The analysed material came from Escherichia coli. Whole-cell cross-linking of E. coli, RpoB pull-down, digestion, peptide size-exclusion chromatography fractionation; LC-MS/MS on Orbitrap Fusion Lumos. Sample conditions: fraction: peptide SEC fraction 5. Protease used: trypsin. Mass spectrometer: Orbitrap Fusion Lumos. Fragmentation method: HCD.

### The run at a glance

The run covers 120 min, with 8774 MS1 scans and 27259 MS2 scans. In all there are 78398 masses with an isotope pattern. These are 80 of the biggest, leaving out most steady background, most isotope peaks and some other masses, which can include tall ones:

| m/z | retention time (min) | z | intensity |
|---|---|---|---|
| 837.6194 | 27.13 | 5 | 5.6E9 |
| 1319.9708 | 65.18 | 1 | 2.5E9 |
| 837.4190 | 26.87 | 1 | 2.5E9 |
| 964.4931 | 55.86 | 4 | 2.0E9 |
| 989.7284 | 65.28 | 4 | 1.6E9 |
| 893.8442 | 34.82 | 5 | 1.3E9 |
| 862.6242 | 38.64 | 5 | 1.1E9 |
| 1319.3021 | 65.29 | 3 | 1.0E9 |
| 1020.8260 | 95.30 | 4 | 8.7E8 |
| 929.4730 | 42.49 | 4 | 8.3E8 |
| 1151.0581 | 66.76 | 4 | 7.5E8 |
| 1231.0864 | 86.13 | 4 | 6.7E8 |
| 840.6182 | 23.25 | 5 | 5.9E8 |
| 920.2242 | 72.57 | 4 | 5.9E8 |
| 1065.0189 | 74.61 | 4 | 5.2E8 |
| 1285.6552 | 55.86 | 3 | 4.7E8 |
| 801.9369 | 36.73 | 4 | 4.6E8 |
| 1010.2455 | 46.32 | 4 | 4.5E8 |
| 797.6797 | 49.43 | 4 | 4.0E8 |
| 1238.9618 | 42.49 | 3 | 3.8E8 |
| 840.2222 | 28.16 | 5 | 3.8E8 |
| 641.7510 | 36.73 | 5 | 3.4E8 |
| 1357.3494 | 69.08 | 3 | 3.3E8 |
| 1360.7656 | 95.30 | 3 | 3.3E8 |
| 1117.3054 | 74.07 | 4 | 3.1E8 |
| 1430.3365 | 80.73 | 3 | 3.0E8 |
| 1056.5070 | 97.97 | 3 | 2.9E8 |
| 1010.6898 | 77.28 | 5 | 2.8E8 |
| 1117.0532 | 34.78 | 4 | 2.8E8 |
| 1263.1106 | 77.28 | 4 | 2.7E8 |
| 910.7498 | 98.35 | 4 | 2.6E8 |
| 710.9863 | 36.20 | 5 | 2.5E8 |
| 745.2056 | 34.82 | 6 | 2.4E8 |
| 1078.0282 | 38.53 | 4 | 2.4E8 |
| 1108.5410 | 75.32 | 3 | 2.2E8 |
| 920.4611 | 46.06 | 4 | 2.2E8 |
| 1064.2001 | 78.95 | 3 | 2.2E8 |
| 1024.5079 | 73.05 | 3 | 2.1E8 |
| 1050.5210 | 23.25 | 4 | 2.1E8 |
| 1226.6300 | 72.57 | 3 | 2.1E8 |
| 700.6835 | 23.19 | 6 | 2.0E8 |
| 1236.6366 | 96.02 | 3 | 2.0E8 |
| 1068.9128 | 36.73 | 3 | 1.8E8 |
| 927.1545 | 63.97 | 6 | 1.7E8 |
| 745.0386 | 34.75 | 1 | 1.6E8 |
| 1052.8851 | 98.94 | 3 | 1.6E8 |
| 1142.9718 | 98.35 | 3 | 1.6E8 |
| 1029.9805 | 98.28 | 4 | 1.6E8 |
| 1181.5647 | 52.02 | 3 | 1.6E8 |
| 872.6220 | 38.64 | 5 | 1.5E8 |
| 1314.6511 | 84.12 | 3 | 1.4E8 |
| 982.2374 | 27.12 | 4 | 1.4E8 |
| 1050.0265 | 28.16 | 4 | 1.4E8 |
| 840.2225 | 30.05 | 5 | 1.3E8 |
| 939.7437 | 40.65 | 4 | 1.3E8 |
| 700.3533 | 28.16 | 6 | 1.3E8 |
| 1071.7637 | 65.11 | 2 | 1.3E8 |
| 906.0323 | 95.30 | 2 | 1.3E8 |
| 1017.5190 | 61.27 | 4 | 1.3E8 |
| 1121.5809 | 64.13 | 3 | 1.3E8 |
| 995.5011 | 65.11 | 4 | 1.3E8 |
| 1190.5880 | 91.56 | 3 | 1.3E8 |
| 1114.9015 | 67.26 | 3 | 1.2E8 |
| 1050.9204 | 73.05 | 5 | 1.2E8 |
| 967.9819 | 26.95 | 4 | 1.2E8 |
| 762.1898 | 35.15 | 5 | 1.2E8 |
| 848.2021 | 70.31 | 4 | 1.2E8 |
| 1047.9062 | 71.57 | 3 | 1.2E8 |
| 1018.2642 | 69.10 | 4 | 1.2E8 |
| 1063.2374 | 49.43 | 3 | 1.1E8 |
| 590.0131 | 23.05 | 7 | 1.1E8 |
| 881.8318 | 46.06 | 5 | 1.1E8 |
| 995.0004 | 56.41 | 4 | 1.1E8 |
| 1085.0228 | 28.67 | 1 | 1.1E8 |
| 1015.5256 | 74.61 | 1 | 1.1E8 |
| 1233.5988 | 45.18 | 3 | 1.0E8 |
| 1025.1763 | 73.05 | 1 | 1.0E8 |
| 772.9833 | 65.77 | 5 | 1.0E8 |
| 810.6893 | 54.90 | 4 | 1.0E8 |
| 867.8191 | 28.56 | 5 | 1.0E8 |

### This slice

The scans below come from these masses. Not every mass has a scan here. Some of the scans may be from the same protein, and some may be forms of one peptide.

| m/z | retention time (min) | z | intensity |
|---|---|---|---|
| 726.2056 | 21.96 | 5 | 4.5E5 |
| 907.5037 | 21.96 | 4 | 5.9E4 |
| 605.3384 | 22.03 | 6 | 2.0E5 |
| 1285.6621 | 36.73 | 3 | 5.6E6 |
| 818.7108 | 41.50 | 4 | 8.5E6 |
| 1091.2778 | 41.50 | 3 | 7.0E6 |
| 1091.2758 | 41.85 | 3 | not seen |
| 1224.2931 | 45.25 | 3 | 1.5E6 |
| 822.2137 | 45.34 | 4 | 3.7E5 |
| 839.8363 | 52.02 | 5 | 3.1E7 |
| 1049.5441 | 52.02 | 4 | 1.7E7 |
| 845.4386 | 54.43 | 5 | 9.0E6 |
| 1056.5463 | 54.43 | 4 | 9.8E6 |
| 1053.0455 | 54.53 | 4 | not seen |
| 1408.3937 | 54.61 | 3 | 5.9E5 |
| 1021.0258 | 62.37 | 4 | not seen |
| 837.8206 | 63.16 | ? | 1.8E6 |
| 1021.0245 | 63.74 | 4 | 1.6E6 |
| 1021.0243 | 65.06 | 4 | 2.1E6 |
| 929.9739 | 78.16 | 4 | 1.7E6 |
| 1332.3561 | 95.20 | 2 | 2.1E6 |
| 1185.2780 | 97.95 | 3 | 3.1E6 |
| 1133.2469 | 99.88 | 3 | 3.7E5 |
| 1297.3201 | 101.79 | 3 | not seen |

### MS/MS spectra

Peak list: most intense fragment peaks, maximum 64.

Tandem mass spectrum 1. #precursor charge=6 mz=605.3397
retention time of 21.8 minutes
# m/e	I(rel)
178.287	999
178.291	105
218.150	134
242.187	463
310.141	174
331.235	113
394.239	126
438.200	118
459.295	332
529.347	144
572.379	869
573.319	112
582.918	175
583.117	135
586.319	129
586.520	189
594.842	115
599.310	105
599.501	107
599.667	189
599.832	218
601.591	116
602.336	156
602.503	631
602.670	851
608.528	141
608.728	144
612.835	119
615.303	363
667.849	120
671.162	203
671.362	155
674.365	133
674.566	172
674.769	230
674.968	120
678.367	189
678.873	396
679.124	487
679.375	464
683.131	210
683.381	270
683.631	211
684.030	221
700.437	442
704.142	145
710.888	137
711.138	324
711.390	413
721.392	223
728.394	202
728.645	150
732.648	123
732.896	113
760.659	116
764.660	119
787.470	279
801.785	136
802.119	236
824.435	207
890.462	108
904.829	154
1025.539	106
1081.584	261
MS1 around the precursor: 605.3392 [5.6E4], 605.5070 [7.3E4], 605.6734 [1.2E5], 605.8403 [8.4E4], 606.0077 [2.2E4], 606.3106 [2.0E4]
Proposed sequence: LKPLELTQTHWVTLHNIHQLPPDQSQIQLAK - strong
From: Transcriptional regulator SlyA (slyA, P0A8W3)
Peaks accounted for: {"y2": 218.150, "y3": 331.235, "y4": 459.295, "y5": 572.379, "y6": 700.437, "y7": 787.470, "y7²⁺": 394.239, "y11²⁺": 612.835, "b2": 242.187, "b20³⁺": 801.785, "b23³⁺": 904.829, "parent-H2O⁶⁺": 602.336, "parent-NH3⁶⁺": 602.503, "int(PPD)": 310.141, "int(PPDQ)": 438.200, "parent-NH3⁶⁺ M+1": 602.670, "b20³⁺ M+1": 802.119}

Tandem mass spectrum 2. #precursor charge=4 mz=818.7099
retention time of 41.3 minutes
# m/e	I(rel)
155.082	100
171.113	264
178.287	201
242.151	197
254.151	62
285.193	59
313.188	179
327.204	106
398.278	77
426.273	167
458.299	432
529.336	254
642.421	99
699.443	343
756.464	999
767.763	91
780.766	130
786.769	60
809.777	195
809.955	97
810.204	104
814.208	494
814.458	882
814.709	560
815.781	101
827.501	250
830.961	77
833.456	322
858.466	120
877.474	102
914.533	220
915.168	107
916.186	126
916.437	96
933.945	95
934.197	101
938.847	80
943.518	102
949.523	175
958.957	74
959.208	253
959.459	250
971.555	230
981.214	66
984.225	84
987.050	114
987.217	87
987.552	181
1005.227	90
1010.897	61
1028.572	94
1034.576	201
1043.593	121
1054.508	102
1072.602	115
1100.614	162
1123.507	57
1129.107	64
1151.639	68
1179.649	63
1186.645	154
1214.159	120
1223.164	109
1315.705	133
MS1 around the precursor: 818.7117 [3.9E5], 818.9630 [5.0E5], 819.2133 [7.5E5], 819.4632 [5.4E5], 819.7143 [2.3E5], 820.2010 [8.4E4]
Proposed sequence: VAAALGATLLLEHC(cam)KPDVIINTGSAGGLAPTLK - strong
From: 5'-methylthioadenosine/S-adenosylhomocysteine nucleosidase (mtnN, P0AF14)
Peaks accounted for: {"y4": 458.299, "y5": 529.336, "y6": 642.421, "y7": 699.443, "y8": 756.464, "y9": 827.501, "y10": 914.533, "y11": 971.555, "y12": 1072.602, "y13": 1186.645, "y28³⁺": 949.523, "y29³⁺": 987.217, "y30³⁺": 1010.897, "y31³⁺": 1034.576, "b2": 171.113, "b3": 242.151, "b4": 313.188, "b5": 426.273, "b19²⁺": 987.050, "b20²⁺": 1043.593, "b21²⁺": 1100.614, "b22³⁺": 767.763, "b23²⁺": 1179.649, "b23³⁺": 786.769, "b24²⁺": 1223.164, "b24³⁺": 815.781, "b26³⁺": 858.466, "b27²⁺": 1315.705, "b27³⁺": 877.474, "b28³⁺": 915.168, "b29³⁺": 938.847, "b24-H2O²⁺": 1214.159, "a4": 285.193, "a5": 398.278, "parent-H2O⁴⁺": 814.208, "parent-NH3⁴⁺": 814.458, "int(AAAL)": 327.204, "parent-NH3⁴⁺ M+1": 814.709, "y29³⁺ M+1": 987.552}

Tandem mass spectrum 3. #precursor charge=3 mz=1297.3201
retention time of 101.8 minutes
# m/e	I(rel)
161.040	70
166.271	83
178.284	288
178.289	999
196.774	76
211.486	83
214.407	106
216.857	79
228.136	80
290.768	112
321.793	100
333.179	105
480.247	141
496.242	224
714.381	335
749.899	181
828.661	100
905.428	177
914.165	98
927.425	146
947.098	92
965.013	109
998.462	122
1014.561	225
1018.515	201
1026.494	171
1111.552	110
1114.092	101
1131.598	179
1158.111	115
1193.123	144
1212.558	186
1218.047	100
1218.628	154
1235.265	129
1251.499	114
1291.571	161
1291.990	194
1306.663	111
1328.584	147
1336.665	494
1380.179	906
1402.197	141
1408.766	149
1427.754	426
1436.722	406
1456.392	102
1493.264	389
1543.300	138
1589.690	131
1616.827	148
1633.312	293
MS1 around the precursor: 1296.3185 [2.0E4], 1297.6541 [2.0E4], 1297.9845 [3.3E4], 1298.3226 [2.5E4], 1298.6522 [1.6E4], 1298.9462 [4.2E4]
Proposed sequence: ELVSDDFVLLSGDDASALDFMQLGGHGVISVTANVAAR - weak
From: 4-hydroxy-tetrahydrodipicolinate synthase (dapA, P63944), if the peptide is right
Peaks accounted for: {"y15": 1408.766, "y22²⁺": 1114.092, "y24²⁺": 1193.123, "y27²⁺": 1336.665, "y28²⁺": 1380.179, "y29²⁺": 1436.722, "y30²⁺": 1493.264, "b8": 905.428, "b9": 1018.515, "b10": 1131.598, "b11": 1218.628, "int(LGG)": 228.136}

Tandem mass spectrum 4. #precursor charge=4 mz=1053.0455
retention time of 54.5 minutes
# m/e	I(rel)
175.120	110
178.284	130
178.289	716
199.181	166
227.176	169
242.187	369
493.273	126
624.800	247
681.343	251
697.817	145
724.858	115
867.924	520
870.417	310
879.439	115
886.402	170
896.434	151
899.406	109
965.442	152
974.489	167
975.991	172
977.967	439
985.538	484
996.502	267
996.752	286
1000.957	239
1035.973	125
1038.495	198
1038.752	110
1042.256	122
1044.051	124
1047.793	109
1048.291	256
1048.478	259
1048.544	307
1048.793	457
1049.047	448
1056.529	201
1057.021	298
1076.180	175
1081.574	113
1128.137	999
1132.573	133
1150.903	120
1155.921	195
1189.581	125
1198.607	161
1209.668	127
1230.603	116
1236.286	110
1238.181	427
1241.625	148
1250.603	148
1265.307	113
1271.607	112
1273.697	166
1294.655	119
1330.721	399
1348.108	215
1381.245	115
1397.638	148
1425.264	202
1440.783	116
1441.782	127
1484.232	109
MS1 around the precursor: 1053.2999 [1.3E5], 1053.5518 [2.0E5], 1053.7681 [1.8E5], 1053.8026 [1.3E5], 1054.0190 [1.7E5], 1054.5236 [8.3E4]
Proposed sequence: ISEETHHALTELSTNAGYPITE(me)TLSGSGDLGQVLVDAIKK - very weak; or ISEETHHALTELSTNAGYPITETLSGSGD(me)LGQVLVDAIKK - very weak; or ISEETHHALTELSTNAGYPITETLSGSGDLGQVLVD(me)AIKK - very weak
From: Universal stress protein A (uspA, P0AED2), if the peptide is right
Fragments explained for the leading candidate: {"y22²⁺": 1128.137, "y23²⁺": 1209.668, "y24²⁺": 1238.181, "y25²⁺": 1273.697, "y26²⁺": 1330.721, "y27²⁺": 1381.245, "b11²⁺": 624.800, "b12²⁺": 681.343, "b13²⁺": 724.858, "b16²⁺": 867.924, "b17²⁺": 896.434, "b18²⁺": 977.967, "parent-H2O⁴⁺": 1048.544, "parent-NH3⁴⁺": 1048.793, "parent-NH3⁴⁺ M+1": 1049.047}

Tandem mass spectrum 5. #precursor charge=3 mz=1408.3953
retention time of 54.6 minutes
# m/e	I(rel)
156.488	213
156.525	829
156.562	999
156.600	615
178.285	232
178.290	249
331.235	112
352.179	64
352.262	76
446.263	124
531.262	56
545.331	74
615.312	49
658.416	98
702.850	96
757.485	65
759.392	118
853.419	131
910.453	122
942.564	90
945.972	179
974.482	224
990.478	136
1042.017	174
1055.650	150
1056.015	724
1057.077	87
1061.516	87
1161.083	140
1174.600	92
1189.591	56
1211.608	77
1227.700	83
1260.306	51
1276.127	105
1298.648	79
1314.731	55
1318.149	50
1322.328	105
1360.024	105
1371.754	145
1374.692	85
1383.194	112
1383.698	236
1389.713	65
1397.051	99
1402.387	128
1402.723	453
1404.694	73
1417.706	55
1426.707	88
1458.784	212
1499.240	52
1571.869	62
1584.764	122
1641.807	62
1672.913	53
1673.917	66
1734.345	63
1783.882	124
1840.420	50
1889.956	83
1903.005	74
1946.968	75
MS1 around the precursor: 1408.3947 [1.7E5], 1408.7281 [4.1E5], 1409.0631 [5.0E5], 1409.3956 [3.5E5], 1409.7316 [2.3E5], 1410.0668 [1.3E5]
Proposed sequence: RISEETHHALTELSTNAGYPITETLSGSGDLGQVLVDAIK - very strong
From: Universal stress protein A (uspA, P0AED2)
Peaks accounted for: {"y3": 331.235, "y4": 446.263, "y5": 545.331, "y6": 658.416, "y7": 757.485, "y9": 942.564, "y10": 1055.650, "y12": 1227.700, "y13": 1314.731, "y14": 1371.754, "y15": 1458.784, "y16": 1571.869, "y17": 1672.913, "y19": 1903.005, "y21²⁺": 1057.077, "b5": 615.312, "b7": 853.419, "b8": 990.478, "b9": 1061.516, "b9²⁺": 531.262, "b10": 1174.600, "b12": 1404.694, "b12²⁺": 702.850, "b13²⁺": 759.392, "b16²⁺": 910.453, "b17²⁺": 945.972, "b18²⁺": 974.482, "b19²⁺": 1056.015, "b21²⁺": 1161.083, "b22²⁺": 1211.608, "b23²⁺": 1276.127, "b25²⁺": 1383.194, "b26²⁺": 1426.707, "b30²⁺": 1584.764, "b37²⁺": 1946.968, "b24-NH3²⁺": 1318.149, "b25-NH3²⁺": 1374.692, "b26-H2O²⁺": 1417.706, "parent-H2O³⁺": 1402.387, "parent-NH3³⁺": 1402.723, "b25²⁺ M+1": 1383.698, "y17 M+1": 1673.917}

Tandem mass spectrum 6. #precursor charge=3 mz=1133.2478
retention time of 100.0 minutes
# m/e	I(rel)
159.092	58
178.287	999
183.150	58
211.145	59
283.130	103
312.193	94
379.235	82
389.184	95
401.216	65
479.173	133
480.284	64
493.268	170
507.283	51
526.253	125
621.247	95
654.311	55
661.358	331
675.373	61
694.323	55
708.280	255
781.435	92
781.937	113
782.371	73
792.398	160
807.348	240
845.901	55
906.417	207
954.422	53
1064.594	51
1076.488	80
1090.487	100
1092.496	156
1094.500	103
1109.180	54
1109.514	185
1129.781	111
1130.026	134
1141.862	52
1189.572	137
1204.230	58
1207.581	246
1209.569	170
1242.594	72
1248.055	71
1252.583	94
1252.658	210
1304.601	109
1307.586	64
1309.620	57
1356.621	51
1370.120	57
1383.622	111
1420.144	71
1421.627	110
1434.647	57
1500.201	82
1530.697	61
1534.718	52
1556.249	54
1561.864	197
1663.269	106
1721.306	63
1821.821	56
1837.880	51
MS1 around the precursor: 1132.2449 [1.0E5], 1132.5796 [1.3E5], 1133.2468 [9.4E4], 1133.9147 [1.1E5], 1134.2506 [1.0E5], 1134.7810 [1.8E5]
Proposed sequence: SLFQSMPDAWGIDQLFPVLPLEGLDQVPER - weak
From: Biosynthetic arginine decarboxylase (speA, Q8XCX9), if the peptide is right
Peaks accounted for: {"y3": 401.216, "y11": 1252.658, "y14": 1561.864, "y14²⁺": 781.435, "b6": 694.323, "imm. W": 159.092, "y14²⁺ M+1": 781.937}

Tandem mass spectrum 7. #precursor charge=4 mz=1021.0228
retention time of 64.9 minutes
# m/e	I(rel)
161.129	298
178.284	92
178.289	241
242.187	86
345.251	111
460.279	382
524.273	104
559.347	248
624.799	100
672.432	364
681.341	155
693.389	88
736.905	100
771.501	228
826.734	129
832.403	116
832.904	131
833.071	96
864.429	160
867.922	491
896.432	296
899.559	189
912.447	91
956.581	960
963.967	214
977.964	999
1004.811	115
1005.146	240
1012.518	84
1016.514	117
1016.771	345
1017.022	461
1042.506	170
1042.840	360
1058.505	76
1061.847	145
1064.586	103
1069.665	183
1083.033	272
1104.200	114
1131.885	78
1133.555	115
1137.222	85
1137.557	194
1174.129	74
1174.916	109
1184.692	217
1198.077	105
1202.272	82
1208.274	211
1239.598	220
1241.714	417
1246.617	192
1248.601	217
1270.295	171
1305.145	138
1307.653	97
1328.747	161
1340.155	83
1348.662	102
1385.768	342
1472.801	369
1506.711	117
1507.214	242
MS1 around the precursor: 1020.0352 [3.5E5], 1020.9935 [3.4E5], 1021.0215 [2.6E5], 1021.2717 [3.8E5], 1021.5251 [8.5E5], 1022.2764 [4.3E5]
Proposed sequence: not identified

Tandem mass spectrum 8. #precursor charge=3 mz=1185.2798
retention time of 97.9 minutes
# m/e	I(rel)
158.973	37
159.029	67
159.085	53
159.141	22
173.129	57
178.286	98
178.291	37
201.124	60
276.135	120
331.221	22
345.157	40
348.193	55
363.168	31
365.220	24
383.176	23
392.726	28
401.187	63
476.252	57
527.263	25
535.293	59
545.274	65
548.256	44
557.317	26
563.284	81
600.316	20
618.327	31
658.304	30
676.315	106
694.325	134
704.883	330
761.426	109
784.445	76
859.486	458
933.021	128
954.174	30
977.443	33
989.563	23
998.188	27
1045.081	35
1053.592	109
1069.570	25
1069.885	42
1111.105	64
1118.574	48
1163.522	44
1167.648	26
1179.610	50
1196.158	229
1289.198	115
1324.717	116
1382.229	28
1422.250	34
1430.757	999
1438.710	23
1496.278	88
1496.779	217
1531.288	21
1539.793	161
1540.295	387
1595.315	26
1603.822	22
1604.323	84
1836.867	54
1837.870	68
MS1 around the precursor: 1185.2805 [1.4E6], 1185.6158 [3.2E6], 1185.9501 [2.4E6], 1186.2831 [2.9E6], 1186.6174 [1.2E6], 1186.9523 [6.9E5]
Proposed sequence: SLFQSMPDAWGIDQLFPVLPLEGLDQVPERR - very strong
From: Biosynthetic arginine decarboxylase (speA, Q8XCX9)
Peaks accounted for: {"y2": 331.221, "y4": 557.317, "y6": 784.445, "y6²⁺": 392.726, "y9": 1069.570, "y9²⁺": 535.293, "y12²⁺": 704.883, "y13²⁺": 761.426, "y15²⁺": 859.486, "y16²⁺": 933.021, "y17²⁺": 989.563, "y18²⁺": 1053.592, "y19²⁺": 1111.105, "y20²⁺": 1167.648, "y21²⁺": 1196.158, "y22²⁺": 1289.198, "y23²⁺": 1324.717, "y24²⁺": 1382.229, "y25²⁺": 1430.757, "y26²⁺": 1496.278, "y27²⁺": 1539.793, "y28²⁺": 1603.822, "y29³⁺": 1118.574, "b2": 201.124, "b3": 348.193, "b4": 476.252, "b5": 563.284, "b6": 694.325, "b9": 977.443, "b10": 1163.522, "b16": 1836.867, "y18-NH3²⁺": 1045.081, "y25-NH3²⁺": 1422.250, "y27-NH3²⁺": 1531.288, "y28-NH3²⁺": 1595.315, "b5-H2O": 545.274, "b6-H2O": 676.315, "a2": 173.129, "parent-NH3³⁺": 1179.610, "int(FQ)": 276.135, "int(FQS-H2O)": 345.157, "int(FQS)": 363.168, "y26²⁺ M+1": 1496.779, "y27²⁺ M+1": 1540.295, "b16 M+1": 1837.870}

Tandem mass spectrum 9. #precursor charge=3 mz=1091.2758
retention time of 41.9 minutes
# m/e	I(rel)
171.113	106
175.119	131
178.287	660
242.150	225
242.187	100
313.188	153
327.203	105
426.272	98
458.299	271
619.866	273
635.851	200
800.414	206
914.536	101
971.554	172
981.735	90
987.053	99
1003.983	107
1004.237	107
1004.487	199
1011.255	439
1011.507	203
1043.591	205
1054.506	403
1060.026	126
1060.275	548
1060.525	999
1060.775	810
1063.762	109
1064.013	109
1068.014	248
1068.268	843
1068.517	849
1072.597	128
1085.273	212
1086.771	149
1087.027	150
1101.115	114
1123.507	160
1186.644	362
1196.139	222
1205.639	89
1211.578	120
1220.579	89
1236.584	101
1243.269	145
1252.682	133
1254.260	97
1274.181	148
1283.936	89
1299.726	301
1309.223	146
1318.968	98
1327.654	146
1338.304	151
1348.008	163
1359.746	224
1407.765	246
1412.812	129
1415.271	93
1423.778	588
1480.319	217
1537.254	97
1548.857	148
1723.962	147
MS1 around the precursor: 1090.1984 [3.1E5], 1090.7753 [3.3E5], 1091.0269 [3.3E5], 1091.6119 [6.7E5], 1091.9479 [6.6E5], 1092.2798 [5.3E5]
The same neutral mass as scan 2, at another charge. Recurring here: that scan's b5, b19²⁺, b20²⁺, y4, y10, y11, y12 and y13.
Proposed sequence: VAAALGATLLLEHC(cam)KPDVIINTGSAGGLAPTLK - very strong
From: 5'-methylthioadenosine/S-adenosylhomocysteine nucleosidase (mtnN, P0AF14)
Peaks accounted for: {"y4": 458.299, "y10": 914.536, "y11": 971.554, "y12": 1072.597, "y13": 1186.644, "y14": 1299.726, "y15": 1412.812, "y18": 1723.962, "y23²⁺": 1196.139, "y24²⁺": 1252.682, "y25²⁺": 1309.223, "y26²⁺": 1359.746, "y28²⁺": 1423.778, "y29²⁺": 1480.319, "b2": 171.113, "b3": 242.150, "b4": 313.188, "b5": 426.272, "b15": 1548.857, "b19²⁺": 987.053, "b20²⁺": 1043.591, "b29²⁺": 1407.765, "y2-H2O": 242.187, "y28-NH3²⁺": 1415.271, "parent-H2O³⁺": 1085.273, "int(AAAL)": 327.203}

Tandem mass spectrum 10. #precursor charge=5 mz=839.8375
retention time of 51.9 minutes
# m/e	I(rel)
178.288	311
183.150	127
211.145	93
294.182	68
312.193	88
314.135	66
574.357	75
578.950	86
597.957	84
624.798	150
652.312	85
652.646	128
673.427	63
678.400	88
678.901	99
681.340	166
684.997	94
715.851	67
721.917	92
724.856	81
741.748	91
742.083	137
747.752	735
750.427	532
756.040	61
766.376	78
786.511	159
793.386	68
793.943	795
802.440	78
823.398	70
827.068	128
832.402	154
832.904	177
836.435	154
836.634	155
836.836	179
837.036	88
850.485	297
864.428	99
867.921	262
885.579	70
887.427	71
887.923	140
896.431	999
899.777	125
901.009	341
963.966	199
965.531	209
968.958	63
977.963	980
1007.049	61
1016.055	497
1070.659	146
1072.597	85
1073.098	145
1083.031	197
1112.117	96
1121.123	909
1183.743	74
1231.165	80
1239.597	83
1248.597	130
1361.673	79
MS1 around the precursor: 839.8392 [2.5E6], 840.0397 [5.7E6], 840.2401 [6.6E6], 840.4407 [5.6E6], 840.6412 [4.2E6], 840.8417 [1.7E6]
Proposed sequence: ISEETHHALTELSTNAGYPITETLSGSGDLGQVLVDAIKK - very strong
From: Universal stress protein A (uspA, P0AED2)
Peaks accounted for: {"y5": 574.357, "y6": 673.427, "y7": 786.511, "y8": 885.579, "y10": 1070.659, "y11": 1183.743, "y13²⁺": 678.400, "y14²⁺": 721.917, "y15²⁺": 750.427, "y16²⁺": 793.943, "y17²⁺": 850.485, "y18²⁺": 901.009, "y19²⁺": 965.531, "y20²⁺": 1016.055, "y21²⁺": 1072.597, "y22²⁺": 1121.123, "y22³⁺": 747.752, "y24²⁺": 1231.165, "b11": 1248.597, "b11²⁺": 624.798, "b12": 1361.673, "b12²⁺": 681.340, "b13²⁺": 724.856, "b15²⁺": 832.402, "b16²⁺": 867.921, "b16³⁺": 578.950, "b17²⁺": 896.431, "b17³⁺": 597.957, "b18²⁺": 977.963, "b18³⁺": 652.312, "b20²⁺": 1083.031, "b21³⁺": 756.040, "y20-H2O²⁺": 1007.049, "y22-H2O²⁺": 1112.117, "b13-H2O²⁺": 715.851, "b14-H2O²⁺": 766.376, "b15-H2O²⁺": 823.398, "b17-H2O²⁺": 887.427, "b17-NH3²⁺": 887.923, "b18-H2O²⁺": 968.958, "b23-H2O²⁺": 1239.597, "parent-NH3⁵⁺": 836.435, "int(PI-CO)": 183.150, "int(PI)": 211.145, "int(PIT-H2O)": 294.182, "int(PIT)": 312.193, "b18³⁺ M+1": 652.646, "y13²⁺ M+1": 678.901, "b15²⁺ M+1": 832.904, "parent-NH3⁵⁺ M+1": 836.634, "parent-NH3⁵⁺ M+2": 836.836, "parent-NH3⁵⁺ M+3": 837.036, "y21²⁺ M+1": 1073.098}

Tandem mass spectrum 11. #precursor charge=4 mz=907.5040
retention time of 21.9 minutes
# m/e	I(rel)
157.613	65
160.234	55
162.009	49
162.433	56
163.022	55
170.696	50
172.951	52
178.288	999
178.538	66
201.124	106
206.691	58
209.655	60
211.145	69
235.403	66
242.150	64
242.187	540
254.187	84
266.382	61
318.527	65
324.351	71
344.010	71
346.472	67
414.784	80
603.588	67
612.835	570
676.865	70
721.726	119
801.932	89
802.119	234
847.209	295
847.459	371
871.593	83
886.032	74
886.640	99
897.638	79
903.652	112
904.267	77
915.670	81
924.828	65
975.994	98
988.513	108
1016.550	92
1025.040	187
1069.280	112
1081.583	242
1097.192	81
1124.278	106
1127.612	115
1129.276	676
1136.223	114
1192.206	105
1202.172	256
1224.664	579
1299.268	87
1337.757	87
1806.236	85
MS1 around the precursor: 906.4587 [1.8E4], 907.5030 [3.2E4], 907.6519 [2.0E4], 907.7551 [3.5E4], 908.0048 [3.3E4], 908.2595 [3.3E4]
Proposed sequence: LKPLELTQTHWVTLHNIHQLPPDQSQIQLAK - weak
From: Transcriptional regulator SlyA (slyA, P0A8W3), if the peptide is right
Peaks accounted for: {"y10": 1127.612, "y11": 1224.664, "y11²⁺": 612.835, "y12": 1337.757, "y14²⁺": 801.932, "y29³⁺": 1129.276, "y29⁴⁺": 847.209, "b2": 242.187, "b20²⁺": 1202.172, "y2-NH3": 201.124, "y29⁴⁺ M+1": 847.459}

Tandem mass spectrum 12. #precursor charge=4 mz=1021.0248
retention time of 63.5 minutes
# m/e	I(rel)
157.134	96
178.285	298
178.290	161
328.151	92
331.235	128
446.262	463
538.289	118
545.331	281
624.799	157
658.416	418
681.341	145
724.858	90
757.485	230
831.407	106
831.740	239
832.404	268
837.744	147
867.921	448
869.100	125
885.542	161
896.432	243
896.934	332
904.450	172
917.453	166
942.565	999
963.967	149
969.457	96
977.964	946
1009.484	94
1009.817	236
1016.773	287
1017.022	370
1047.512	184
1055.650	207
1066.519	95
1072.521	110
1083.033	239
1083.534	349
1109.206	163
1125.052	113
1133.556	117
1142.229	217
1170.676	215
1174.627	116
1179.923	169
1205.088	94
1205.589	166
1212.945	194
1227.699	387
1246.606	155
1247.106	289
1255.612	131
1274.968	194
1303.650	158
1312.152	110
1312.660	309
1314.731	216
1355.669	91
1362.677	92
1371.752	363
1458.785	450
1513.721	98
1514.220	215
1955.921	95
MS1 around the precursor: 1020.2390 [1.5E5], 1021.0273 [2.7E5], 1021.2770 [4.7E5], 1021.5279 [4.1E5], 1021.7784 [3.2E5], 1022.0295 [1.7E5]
Relative to scan 10, the neutral mass is about 114.08 Da lighter. Recurring here: that scan's b11²⁺, b12²⁺, b13²⁺, b15²⁺, b16²⁺, b17²⁺, b18²⁺ and b20²⁺.
Proposed sequence: ISEETHHALTELSTNAGYPITE(me)TLSGSGDLGQVLVDAIK - strong
From: Universal stress protein A (uspA, P0AED2)
Peaks accounted for: {"y3": 331.235, "y4": 446.262, "y5": 545.331, "y6": 658.416, "y7": 757.485, "y8": 885.542, "y9": 942.565, "y10": 1055.650, "y11": 1170.676, "y12": 1227.699, "y13": 1314.731, "y14": 1371.752, "y15": 1458.785, "b11²⁺": 624.799, "b12²⁺": 681.341, "b13²⁺": 724.858, "b15²⁺": 832.404, "b16²⁺": 867.921, "b17²⁺": 896.432, "b18²⁺": 977.964, "b20²⁺": 1083.033, "b21²⁺": 1133.556, "b22²⁺": 1205.088, "b23²⁺": 1255.612, "b24²⁺": 1312.152, "b25²⁺": 1355.669, "b29²⁺": 1513.721, "b29³⁺": 1009.484, "b18-NH3²⁺": 969.457, "b21-NH3²⁺": 1125.052, "b23-H2O²⁺": 1246.606, "b23-NH3²⁺": 1247.106, "b24-NH3²⁺": 1303.650, "parent-NH3⁴⁺": 1016.773, "b17²⁺ M+1": 896.934, "b29³⁺ M+1": 1009.817, "parent-NH3⁴⁺ M+1": 1017.022, "b20²⁺ M+1": 1083.534, "b22²⁺ M+1": 1205.589, "b24²⁺ M+1": 1312.660, "b29²⁺ M+1": 1514.220}

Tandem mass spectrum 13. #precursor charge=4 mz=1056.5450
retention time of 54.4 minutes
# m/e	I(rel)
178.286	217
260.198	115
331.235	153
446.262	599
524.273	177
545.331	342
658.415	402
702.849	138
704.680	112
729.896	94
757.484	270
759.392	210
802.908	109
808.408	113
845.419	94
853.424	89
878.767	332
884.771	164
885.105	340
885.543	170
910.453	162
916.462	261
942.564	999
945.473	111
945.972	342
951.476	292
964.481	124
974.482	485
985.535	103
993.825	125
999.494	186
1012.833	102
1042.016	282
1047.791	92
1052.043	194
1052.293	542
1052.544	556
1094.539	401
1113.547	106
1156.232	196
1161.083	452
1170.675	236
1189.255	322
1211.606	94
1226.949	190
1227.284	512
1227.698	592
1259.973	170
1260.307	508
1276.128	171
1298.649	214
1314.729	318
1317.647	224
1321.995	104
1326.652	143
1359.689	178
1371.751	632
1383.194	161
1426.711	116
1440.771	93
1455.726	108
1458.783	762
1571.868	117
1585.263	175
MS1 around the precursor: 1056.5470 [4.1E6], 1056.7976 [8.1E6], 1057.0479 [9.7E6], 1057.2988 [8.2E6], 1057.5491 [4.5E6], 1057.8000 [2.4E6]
Same neutral mass as scan 5, at another charge and at about the same time. The peaks in common include scan 5's y6, y7, y9, y12, y13, y14, y15 and y16.
Proposed sequence: RISEETHHALTELSTNAGYPITETLSGSGDLGQVLVDAIK - very strong
From: Universal stress protein A (uspA, P0AED2)
Peaks accounted for: {"y2": 260.198, "y3": 331.235, "y4": 446.262, "y5": 545.331, "y6": 658.415, "y7": 757.484, "y8": 885.543, "y9": 942.564, "y11": 1170.675, "y12": 1227.698, "y13": 1314.729, "y14": 1371.751, "y15": 1458.783, "y15²⁺": 729.896, "y16": 1571.868, "b7": 853.424, "b12²⁺": 702.849, "b13²⁺": 759.392, "b14²⁺": 802.908, "b16²⁺": 910.453, "b17²⁺": 945.972, "b18²⁺": 974.482, "b21²⁺": 1161.083, "b22²⁺": 1211.606, "b23²⁺": 1276.128, "b24²⁺": 1326.652, "b24³⁺": 884.771, "b25²⁺": 1383.194, "b26²⁺": 1426.711, "b26³⁺": 951.476, "b28³⁺": 999.494, "b31³⁺": 1094.539, "b32³⁺": 1113.547, "b33³⁺": 1156.232, "b34³⁺": 1189.255, "b35³⁺": 1226.949, "b36³⁺": 1259.973, "b38³⁺": 1321.995, "b39³⁺": 1359.689, "y15-H2O": 1440.771, "b24-H2O²⁺": 1317.647, "parent-H2O⁴⁺": 1052.043, "parent-NH3⁴⁺": 1052.293, "b24³⁺ M+1": 885.105, "parent-NH3⁴⁺ M+1": 1052.544, "b35³⁺ M+1": 1227.284, "b36³⁺ M+1": 1260.307}

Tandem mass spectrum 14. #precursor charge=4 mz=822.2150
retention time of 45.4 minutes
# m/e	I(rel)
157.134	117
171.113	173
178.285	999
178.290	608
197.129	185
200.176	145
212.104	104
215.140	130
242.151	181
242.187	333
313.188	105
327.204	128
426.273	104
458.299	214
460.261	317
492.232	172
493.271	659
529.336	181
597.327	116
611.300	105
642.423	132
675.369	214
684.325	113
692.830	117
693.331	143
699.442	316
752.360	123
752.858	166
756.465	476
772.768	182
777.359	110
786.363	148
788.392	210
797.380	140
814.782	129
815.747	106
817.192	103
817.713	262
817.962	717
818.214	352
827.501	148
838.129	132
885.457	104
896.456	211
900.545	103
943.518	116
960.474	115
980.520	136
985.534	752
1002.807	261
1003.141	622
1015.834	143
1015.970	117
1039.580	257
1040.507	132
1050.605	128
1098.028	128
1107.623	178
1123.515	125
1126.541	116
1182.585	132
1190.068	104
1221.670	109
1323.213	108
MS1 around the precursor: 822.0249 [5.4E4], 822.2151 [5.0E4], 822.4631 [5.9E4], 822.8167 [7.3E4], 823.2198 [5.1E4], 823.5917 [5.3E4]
Proposed sequence: VAAALGATLLLE(me)HC(cam)KPDVIINTGSAGGLAPTLK - very weak; or VAAALGATLLLEHC(cam)KPD(me)VIINTGSAGGLAPTLK - very weak
From: 5'-methylthioadenosine/S-adenosylhomocysteine nucleosidase (mtnN, P0AF14), if the peptide is right
Fragments explained for the leading candidate: {"y4": 458.299, "y5": 529.336, "y6": 642.423, "y7": 699.442, "y8": 756.465, "y9": 827.501, "b2": 171.113, "b3": 242.151, "b4": 313.188, "b5": 426.273, "b20²⁺": 1050.605, "b21²⁺": 1107.623, "b29³⁺": 943.518, "y2-H2O": 242.187, "b24-NH3²⁺": 1221.670, "parent-H2O⁴⁺": 817.713, "parent-NH3⁴⁺": 817.962, "int(AAAL)": 327.204, "parent-NH3⁴⁺ M+1": 818.214}

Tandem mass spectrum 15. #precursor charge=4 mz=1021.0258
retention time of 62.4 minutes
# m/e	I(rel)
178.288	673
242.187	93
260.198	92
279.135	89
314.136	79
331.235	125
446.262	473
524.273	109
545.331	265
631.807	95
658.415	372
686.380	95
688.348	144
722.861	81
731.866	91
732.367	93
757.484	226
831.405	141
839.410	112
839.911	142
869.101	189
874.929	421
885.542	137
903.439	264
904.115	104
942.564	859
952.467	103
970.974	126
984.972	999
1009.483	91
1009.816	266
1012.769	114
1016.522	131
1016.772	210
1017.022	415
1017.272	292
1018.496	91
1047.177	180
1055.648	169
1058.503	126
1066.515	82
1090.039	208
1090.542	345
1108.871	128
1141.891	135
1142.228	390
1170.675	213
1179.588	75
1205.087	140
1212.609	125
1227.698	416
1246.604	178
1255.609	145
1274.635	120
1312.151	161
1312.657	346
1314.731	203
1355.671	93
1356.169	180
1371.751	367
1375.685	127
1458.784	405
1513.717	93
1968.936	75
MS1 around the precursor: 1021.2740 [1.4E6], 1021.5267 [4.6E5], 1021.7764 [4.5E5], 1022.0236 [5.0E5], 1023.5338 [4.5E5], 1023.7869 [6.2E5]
The same precursor as scan 12. A modification may sit on another residue here, which would move the fragments between the two sites. The peaks in common include scan 12's y8, y9, y10, y11, y12, y13, y14 and y15.
Proposed sequence: ISEETHHALTE(me)LSTNAGYPITETLSGSGDLGQVLVDAIK - moderate; or ISEE(me)THHALTELSTNAGYPITETLSGSGDLGQVLVDAIK - very weak; or ISE(me)ETHHALTELSTNAGYPITETLSGSGDLGQVLVDAIK - very weak
From: Universal stress protein A (uspA, P0AED2)
Fragments explained for the leading candidate: {"y2": 260.198, "y3": 331.235, "y4": 446.262, "y5": 545.331, "y6": 658.415, "y7": 757.484, "y8": 885.542, "y9": 942.564, "y10": 1055.648, "y11": 1170.675, "y12": 1227.698, "y13": 1314.731, "y14": 1371.751, "y14²⁺": 686.380, "y15": 1458.784, "b9": 1018.496, "b11²⁺": 631.807, "b12": 1375.685, "b12²⁺": 688.348, "b13²⁺": 731.866, "b15²⁺": 839.410, "b16²⁺": 874.929, "b17²⁺": 903.439, "b18": 1968.936, "b18²⁺": 984.972, "b20²⁺": 1090.039, "b22²⁺": 1205.087, "b23²⁺": 1255.609, "b24²⁺": 1312.151, "b25²⁺": 1355.671, "b25³⁺": 904.115, "b29²⁺": 1513.717, "b29³⁺": 1009.483, "b30³⁺": 1047.177, "b32³⁺": 1108.871, "b33³⁺": 1141.891, "b34³⁺": 1179.588, "b35³⁺": 1212.609, "b37³⁺": 1274.635, "y2-H2O": 242.187, "b13-H2O²⁺": 722.861, "b23-H2O²⁺": 1246.604, "parent-H2O⁴⁺": 1016.522, "parent-NH3⁴⁺": 1016.772, "b13²⁺ M+1": 732.367, "b15²⁺ M+1": 839.911, "b29³⁺ M+1": 1009.816, "parent-NH3⁴⁺ M+1": 1017.022, "parent-NH3⁴⁺ M+2": 1017.272, "b20²⁺ M+1": 1090.542, "b33³⁺ M+1": 1142.228, "b24²⁺ M+1": 1312.657, "b25²⁺ M+1": 1356.169}

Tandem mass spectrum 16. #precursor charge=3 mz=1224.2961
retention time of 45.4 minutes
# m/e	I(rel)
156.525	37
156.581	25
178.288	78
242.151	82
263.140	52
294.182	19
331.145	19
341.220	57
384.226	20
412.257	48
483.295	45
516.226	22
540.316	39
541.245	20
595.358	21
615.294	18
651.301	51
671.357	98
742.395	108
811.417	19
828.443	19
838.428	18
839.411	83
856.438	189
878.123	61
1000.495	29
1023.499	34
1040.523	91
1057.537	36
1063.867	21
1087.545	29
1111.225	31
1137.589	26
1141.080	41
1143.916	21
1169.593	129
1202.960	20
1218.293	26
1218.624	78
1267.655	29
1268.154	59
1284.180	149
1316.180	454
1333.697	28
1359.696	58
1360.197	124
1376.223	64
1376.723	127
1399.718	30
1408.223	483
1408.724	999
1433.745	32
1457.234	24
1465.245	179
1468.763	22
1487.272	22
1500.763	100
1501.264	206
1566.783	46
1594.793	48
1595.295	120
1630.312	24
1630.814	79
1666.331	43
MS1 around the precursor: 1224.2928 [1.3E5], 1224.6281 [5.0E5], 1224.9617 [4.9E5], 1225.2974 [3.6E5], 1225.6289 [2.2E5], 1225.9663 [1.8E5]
Proposed sequence: LQVAAGMANPSPPVGPALGQQGVNIM(ox)EFC(cam)K(me3)AFNAK - very weak
From: Large ribosomal subunit protein uL11 (rplK, P0A7J9), if the peptide is right
Peaks accounted for: {"y17²⁺": 1000.495, "y20²⁺": 1141.080, "y21²⁺": 1169.593, "y23²⁺": 1267.655, "y24²⁺": 1316.180, "y25²⁺": 1359.696, "y26²⁺": 1408.223, "y27²⁺": 1465.245, "y28²⁺": 1500.763, "y30²⁺": 1594.793, "y31²⁺": 1630.312, "y33³⁺": 1143.916, "b2": 242.151, "b3": 341.220, "b4": 412.257, "b5": 483.295, "b6": 540.316, "b7": 671.357, "b8": 742.395, "b9": 856.438, "b11": 1040.523, "b14": 1333.697, "y21-CH4SO²⁺": 1137.589, "y24-CH4SO²⁺": 1284.180, "y26-CH4SO²⁺": 1376.223, "y26-NH3²⁺": 1399.718, "y28-CH4SO²⁺": 1468.763, "b9-H2O": 838.428, "b9-NH3": 839.411, "b11-NH3": 1023.499, "a9": 828.443, "parent-CH4SO³⁺": 1202.960, "parent-H2O³⁺": 1218.293, "parent-NH3³⁺": 1218.624, "int(PPV)": 294.182, "int(AAGM)": 331.145, "int(GVNI)": 384.226, "y23²⁺ M+1": 1268.154, "y25²⁺ M+1": 1360.197, "y26-CH4SO²⁺ M+1": 1376.723, "y26²⁺ M+1": 1408.724, "y28²⁺ M+1": 1501.264, "y30²⁺ M+1": 1595.295, "y31²⁺ M+1": 1630.814}

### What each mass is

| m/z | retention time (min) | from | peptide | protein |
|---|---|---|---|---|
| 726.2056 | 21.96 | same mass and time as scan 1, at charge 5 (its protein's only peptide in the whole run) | LKPLELTQTHWVTLHNIHQLPPDQSQIQLAK | slyA (rests on one peptide) |
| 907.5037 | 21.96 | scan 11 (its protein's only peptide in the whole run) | LKPLELTQTHWVTLHNIHQLPPDQSQIQLAK (uncertain) | slyA, if the peptide is right (rests on one peptide) |
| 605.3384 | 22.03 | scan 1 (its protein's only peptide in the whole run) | LKPLELTQTHWVTLHNIHQLPPDQSQIQLAK | slyA (rests on one peptide) |
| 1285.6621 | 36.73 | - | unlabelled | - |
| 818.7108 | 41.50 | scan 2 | VAAALGATLLLEHC(cam)KPDVIINTGSAGGLAPTLK | mtnN |
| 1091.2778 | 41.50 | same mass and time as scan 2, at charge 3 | VAAALGATLLLEHC(cam)KPDVIINTGSAGGLAPTLK | mtnN |
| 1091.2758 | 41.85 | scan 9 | VAAALGATLLLEHC(cam)KPDVIINTGSAGGLAPTLK | mtnN |
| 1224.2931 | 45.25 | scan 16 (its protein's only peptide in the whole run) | LQVAAGMANPSPPVGPALGQQGVNIM(ox)EFC(cam)K(me3)AFNAK (only a guess) | rplK, if the peptide is right (rests on one peptide) |
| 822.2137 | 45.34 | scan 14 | VAAALGATLLLE(me)HC(cam)KPDVIINTGSAGGLAPTLK (only a guess) | mtnN, if the peptide is right |
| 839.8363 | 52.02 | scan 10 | ISEETHHALTELSTNAGYPITETLSGSGDLGQVLVDAIKK | uspA |
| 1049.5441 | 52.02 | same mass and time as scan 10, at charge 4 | ISEETHHALTELSTNAGYPITETLSGSGDLGQVLVDAIKK | uspA |
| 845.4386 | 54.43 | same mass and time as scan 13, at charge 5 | RISEETHHALTELSTNAGYPITETLSGSGDLGQVLVDAIK | uspA |
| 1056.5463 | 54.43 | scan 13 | RISEETHHALTELSTNAGYPITETLSGSGDLGQVLVDAIK | uspA |
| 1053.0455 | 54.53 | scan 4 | ISEETHHALTELSTNAGYPITE(me)TLSGSGDLGQVLVDAIKK (only a guess) | uspA, if the peptide is right |
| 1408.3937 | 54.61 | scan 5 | RISEETHHALTELSTNAGYPITETLSGSGDLGQVLVDAIK | uspA |
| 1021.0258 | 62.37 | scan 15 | ISEETHHALTE(me)LSTNAGYPITETLSGSGDLGQVLVDAIK (site uncertain) | uspA |
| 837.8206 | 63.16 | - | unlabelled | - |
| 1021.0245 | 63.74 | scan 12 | ISEETHHALTELSTNAGYPITE(me)TLSGSGDLGQVLVDAIK | uspA |
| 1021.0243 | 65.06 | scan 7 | unlabelled | - |
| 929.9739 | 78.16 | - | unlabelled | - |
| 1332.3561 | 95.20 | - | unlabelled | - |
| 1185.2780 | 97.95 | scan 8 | SLFQSMPDAWGIDQLFPVLPLEGLDQVPERR | speA |
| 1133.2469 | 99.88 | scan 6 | SLFQSMPDAWGIDQLFPVLPLEGLDQVPER (uncertain) | speA, if the peptide is right |
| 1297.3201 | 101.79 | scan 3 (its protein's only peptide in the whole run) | ELVSDDFVLLSGDDASALDFMQLGGHGVISVTANVAAR (uncertain) | dapA, if the peptide is right (rests on one peptide) |

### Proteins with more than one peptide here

- Scans 5, 10, 12, 13 and 15: 3 peptides of Universal stress protein A (uspA, P0AED2). These scans cover residues 61-101 of its 144 residues. Scan 4 may belong here too.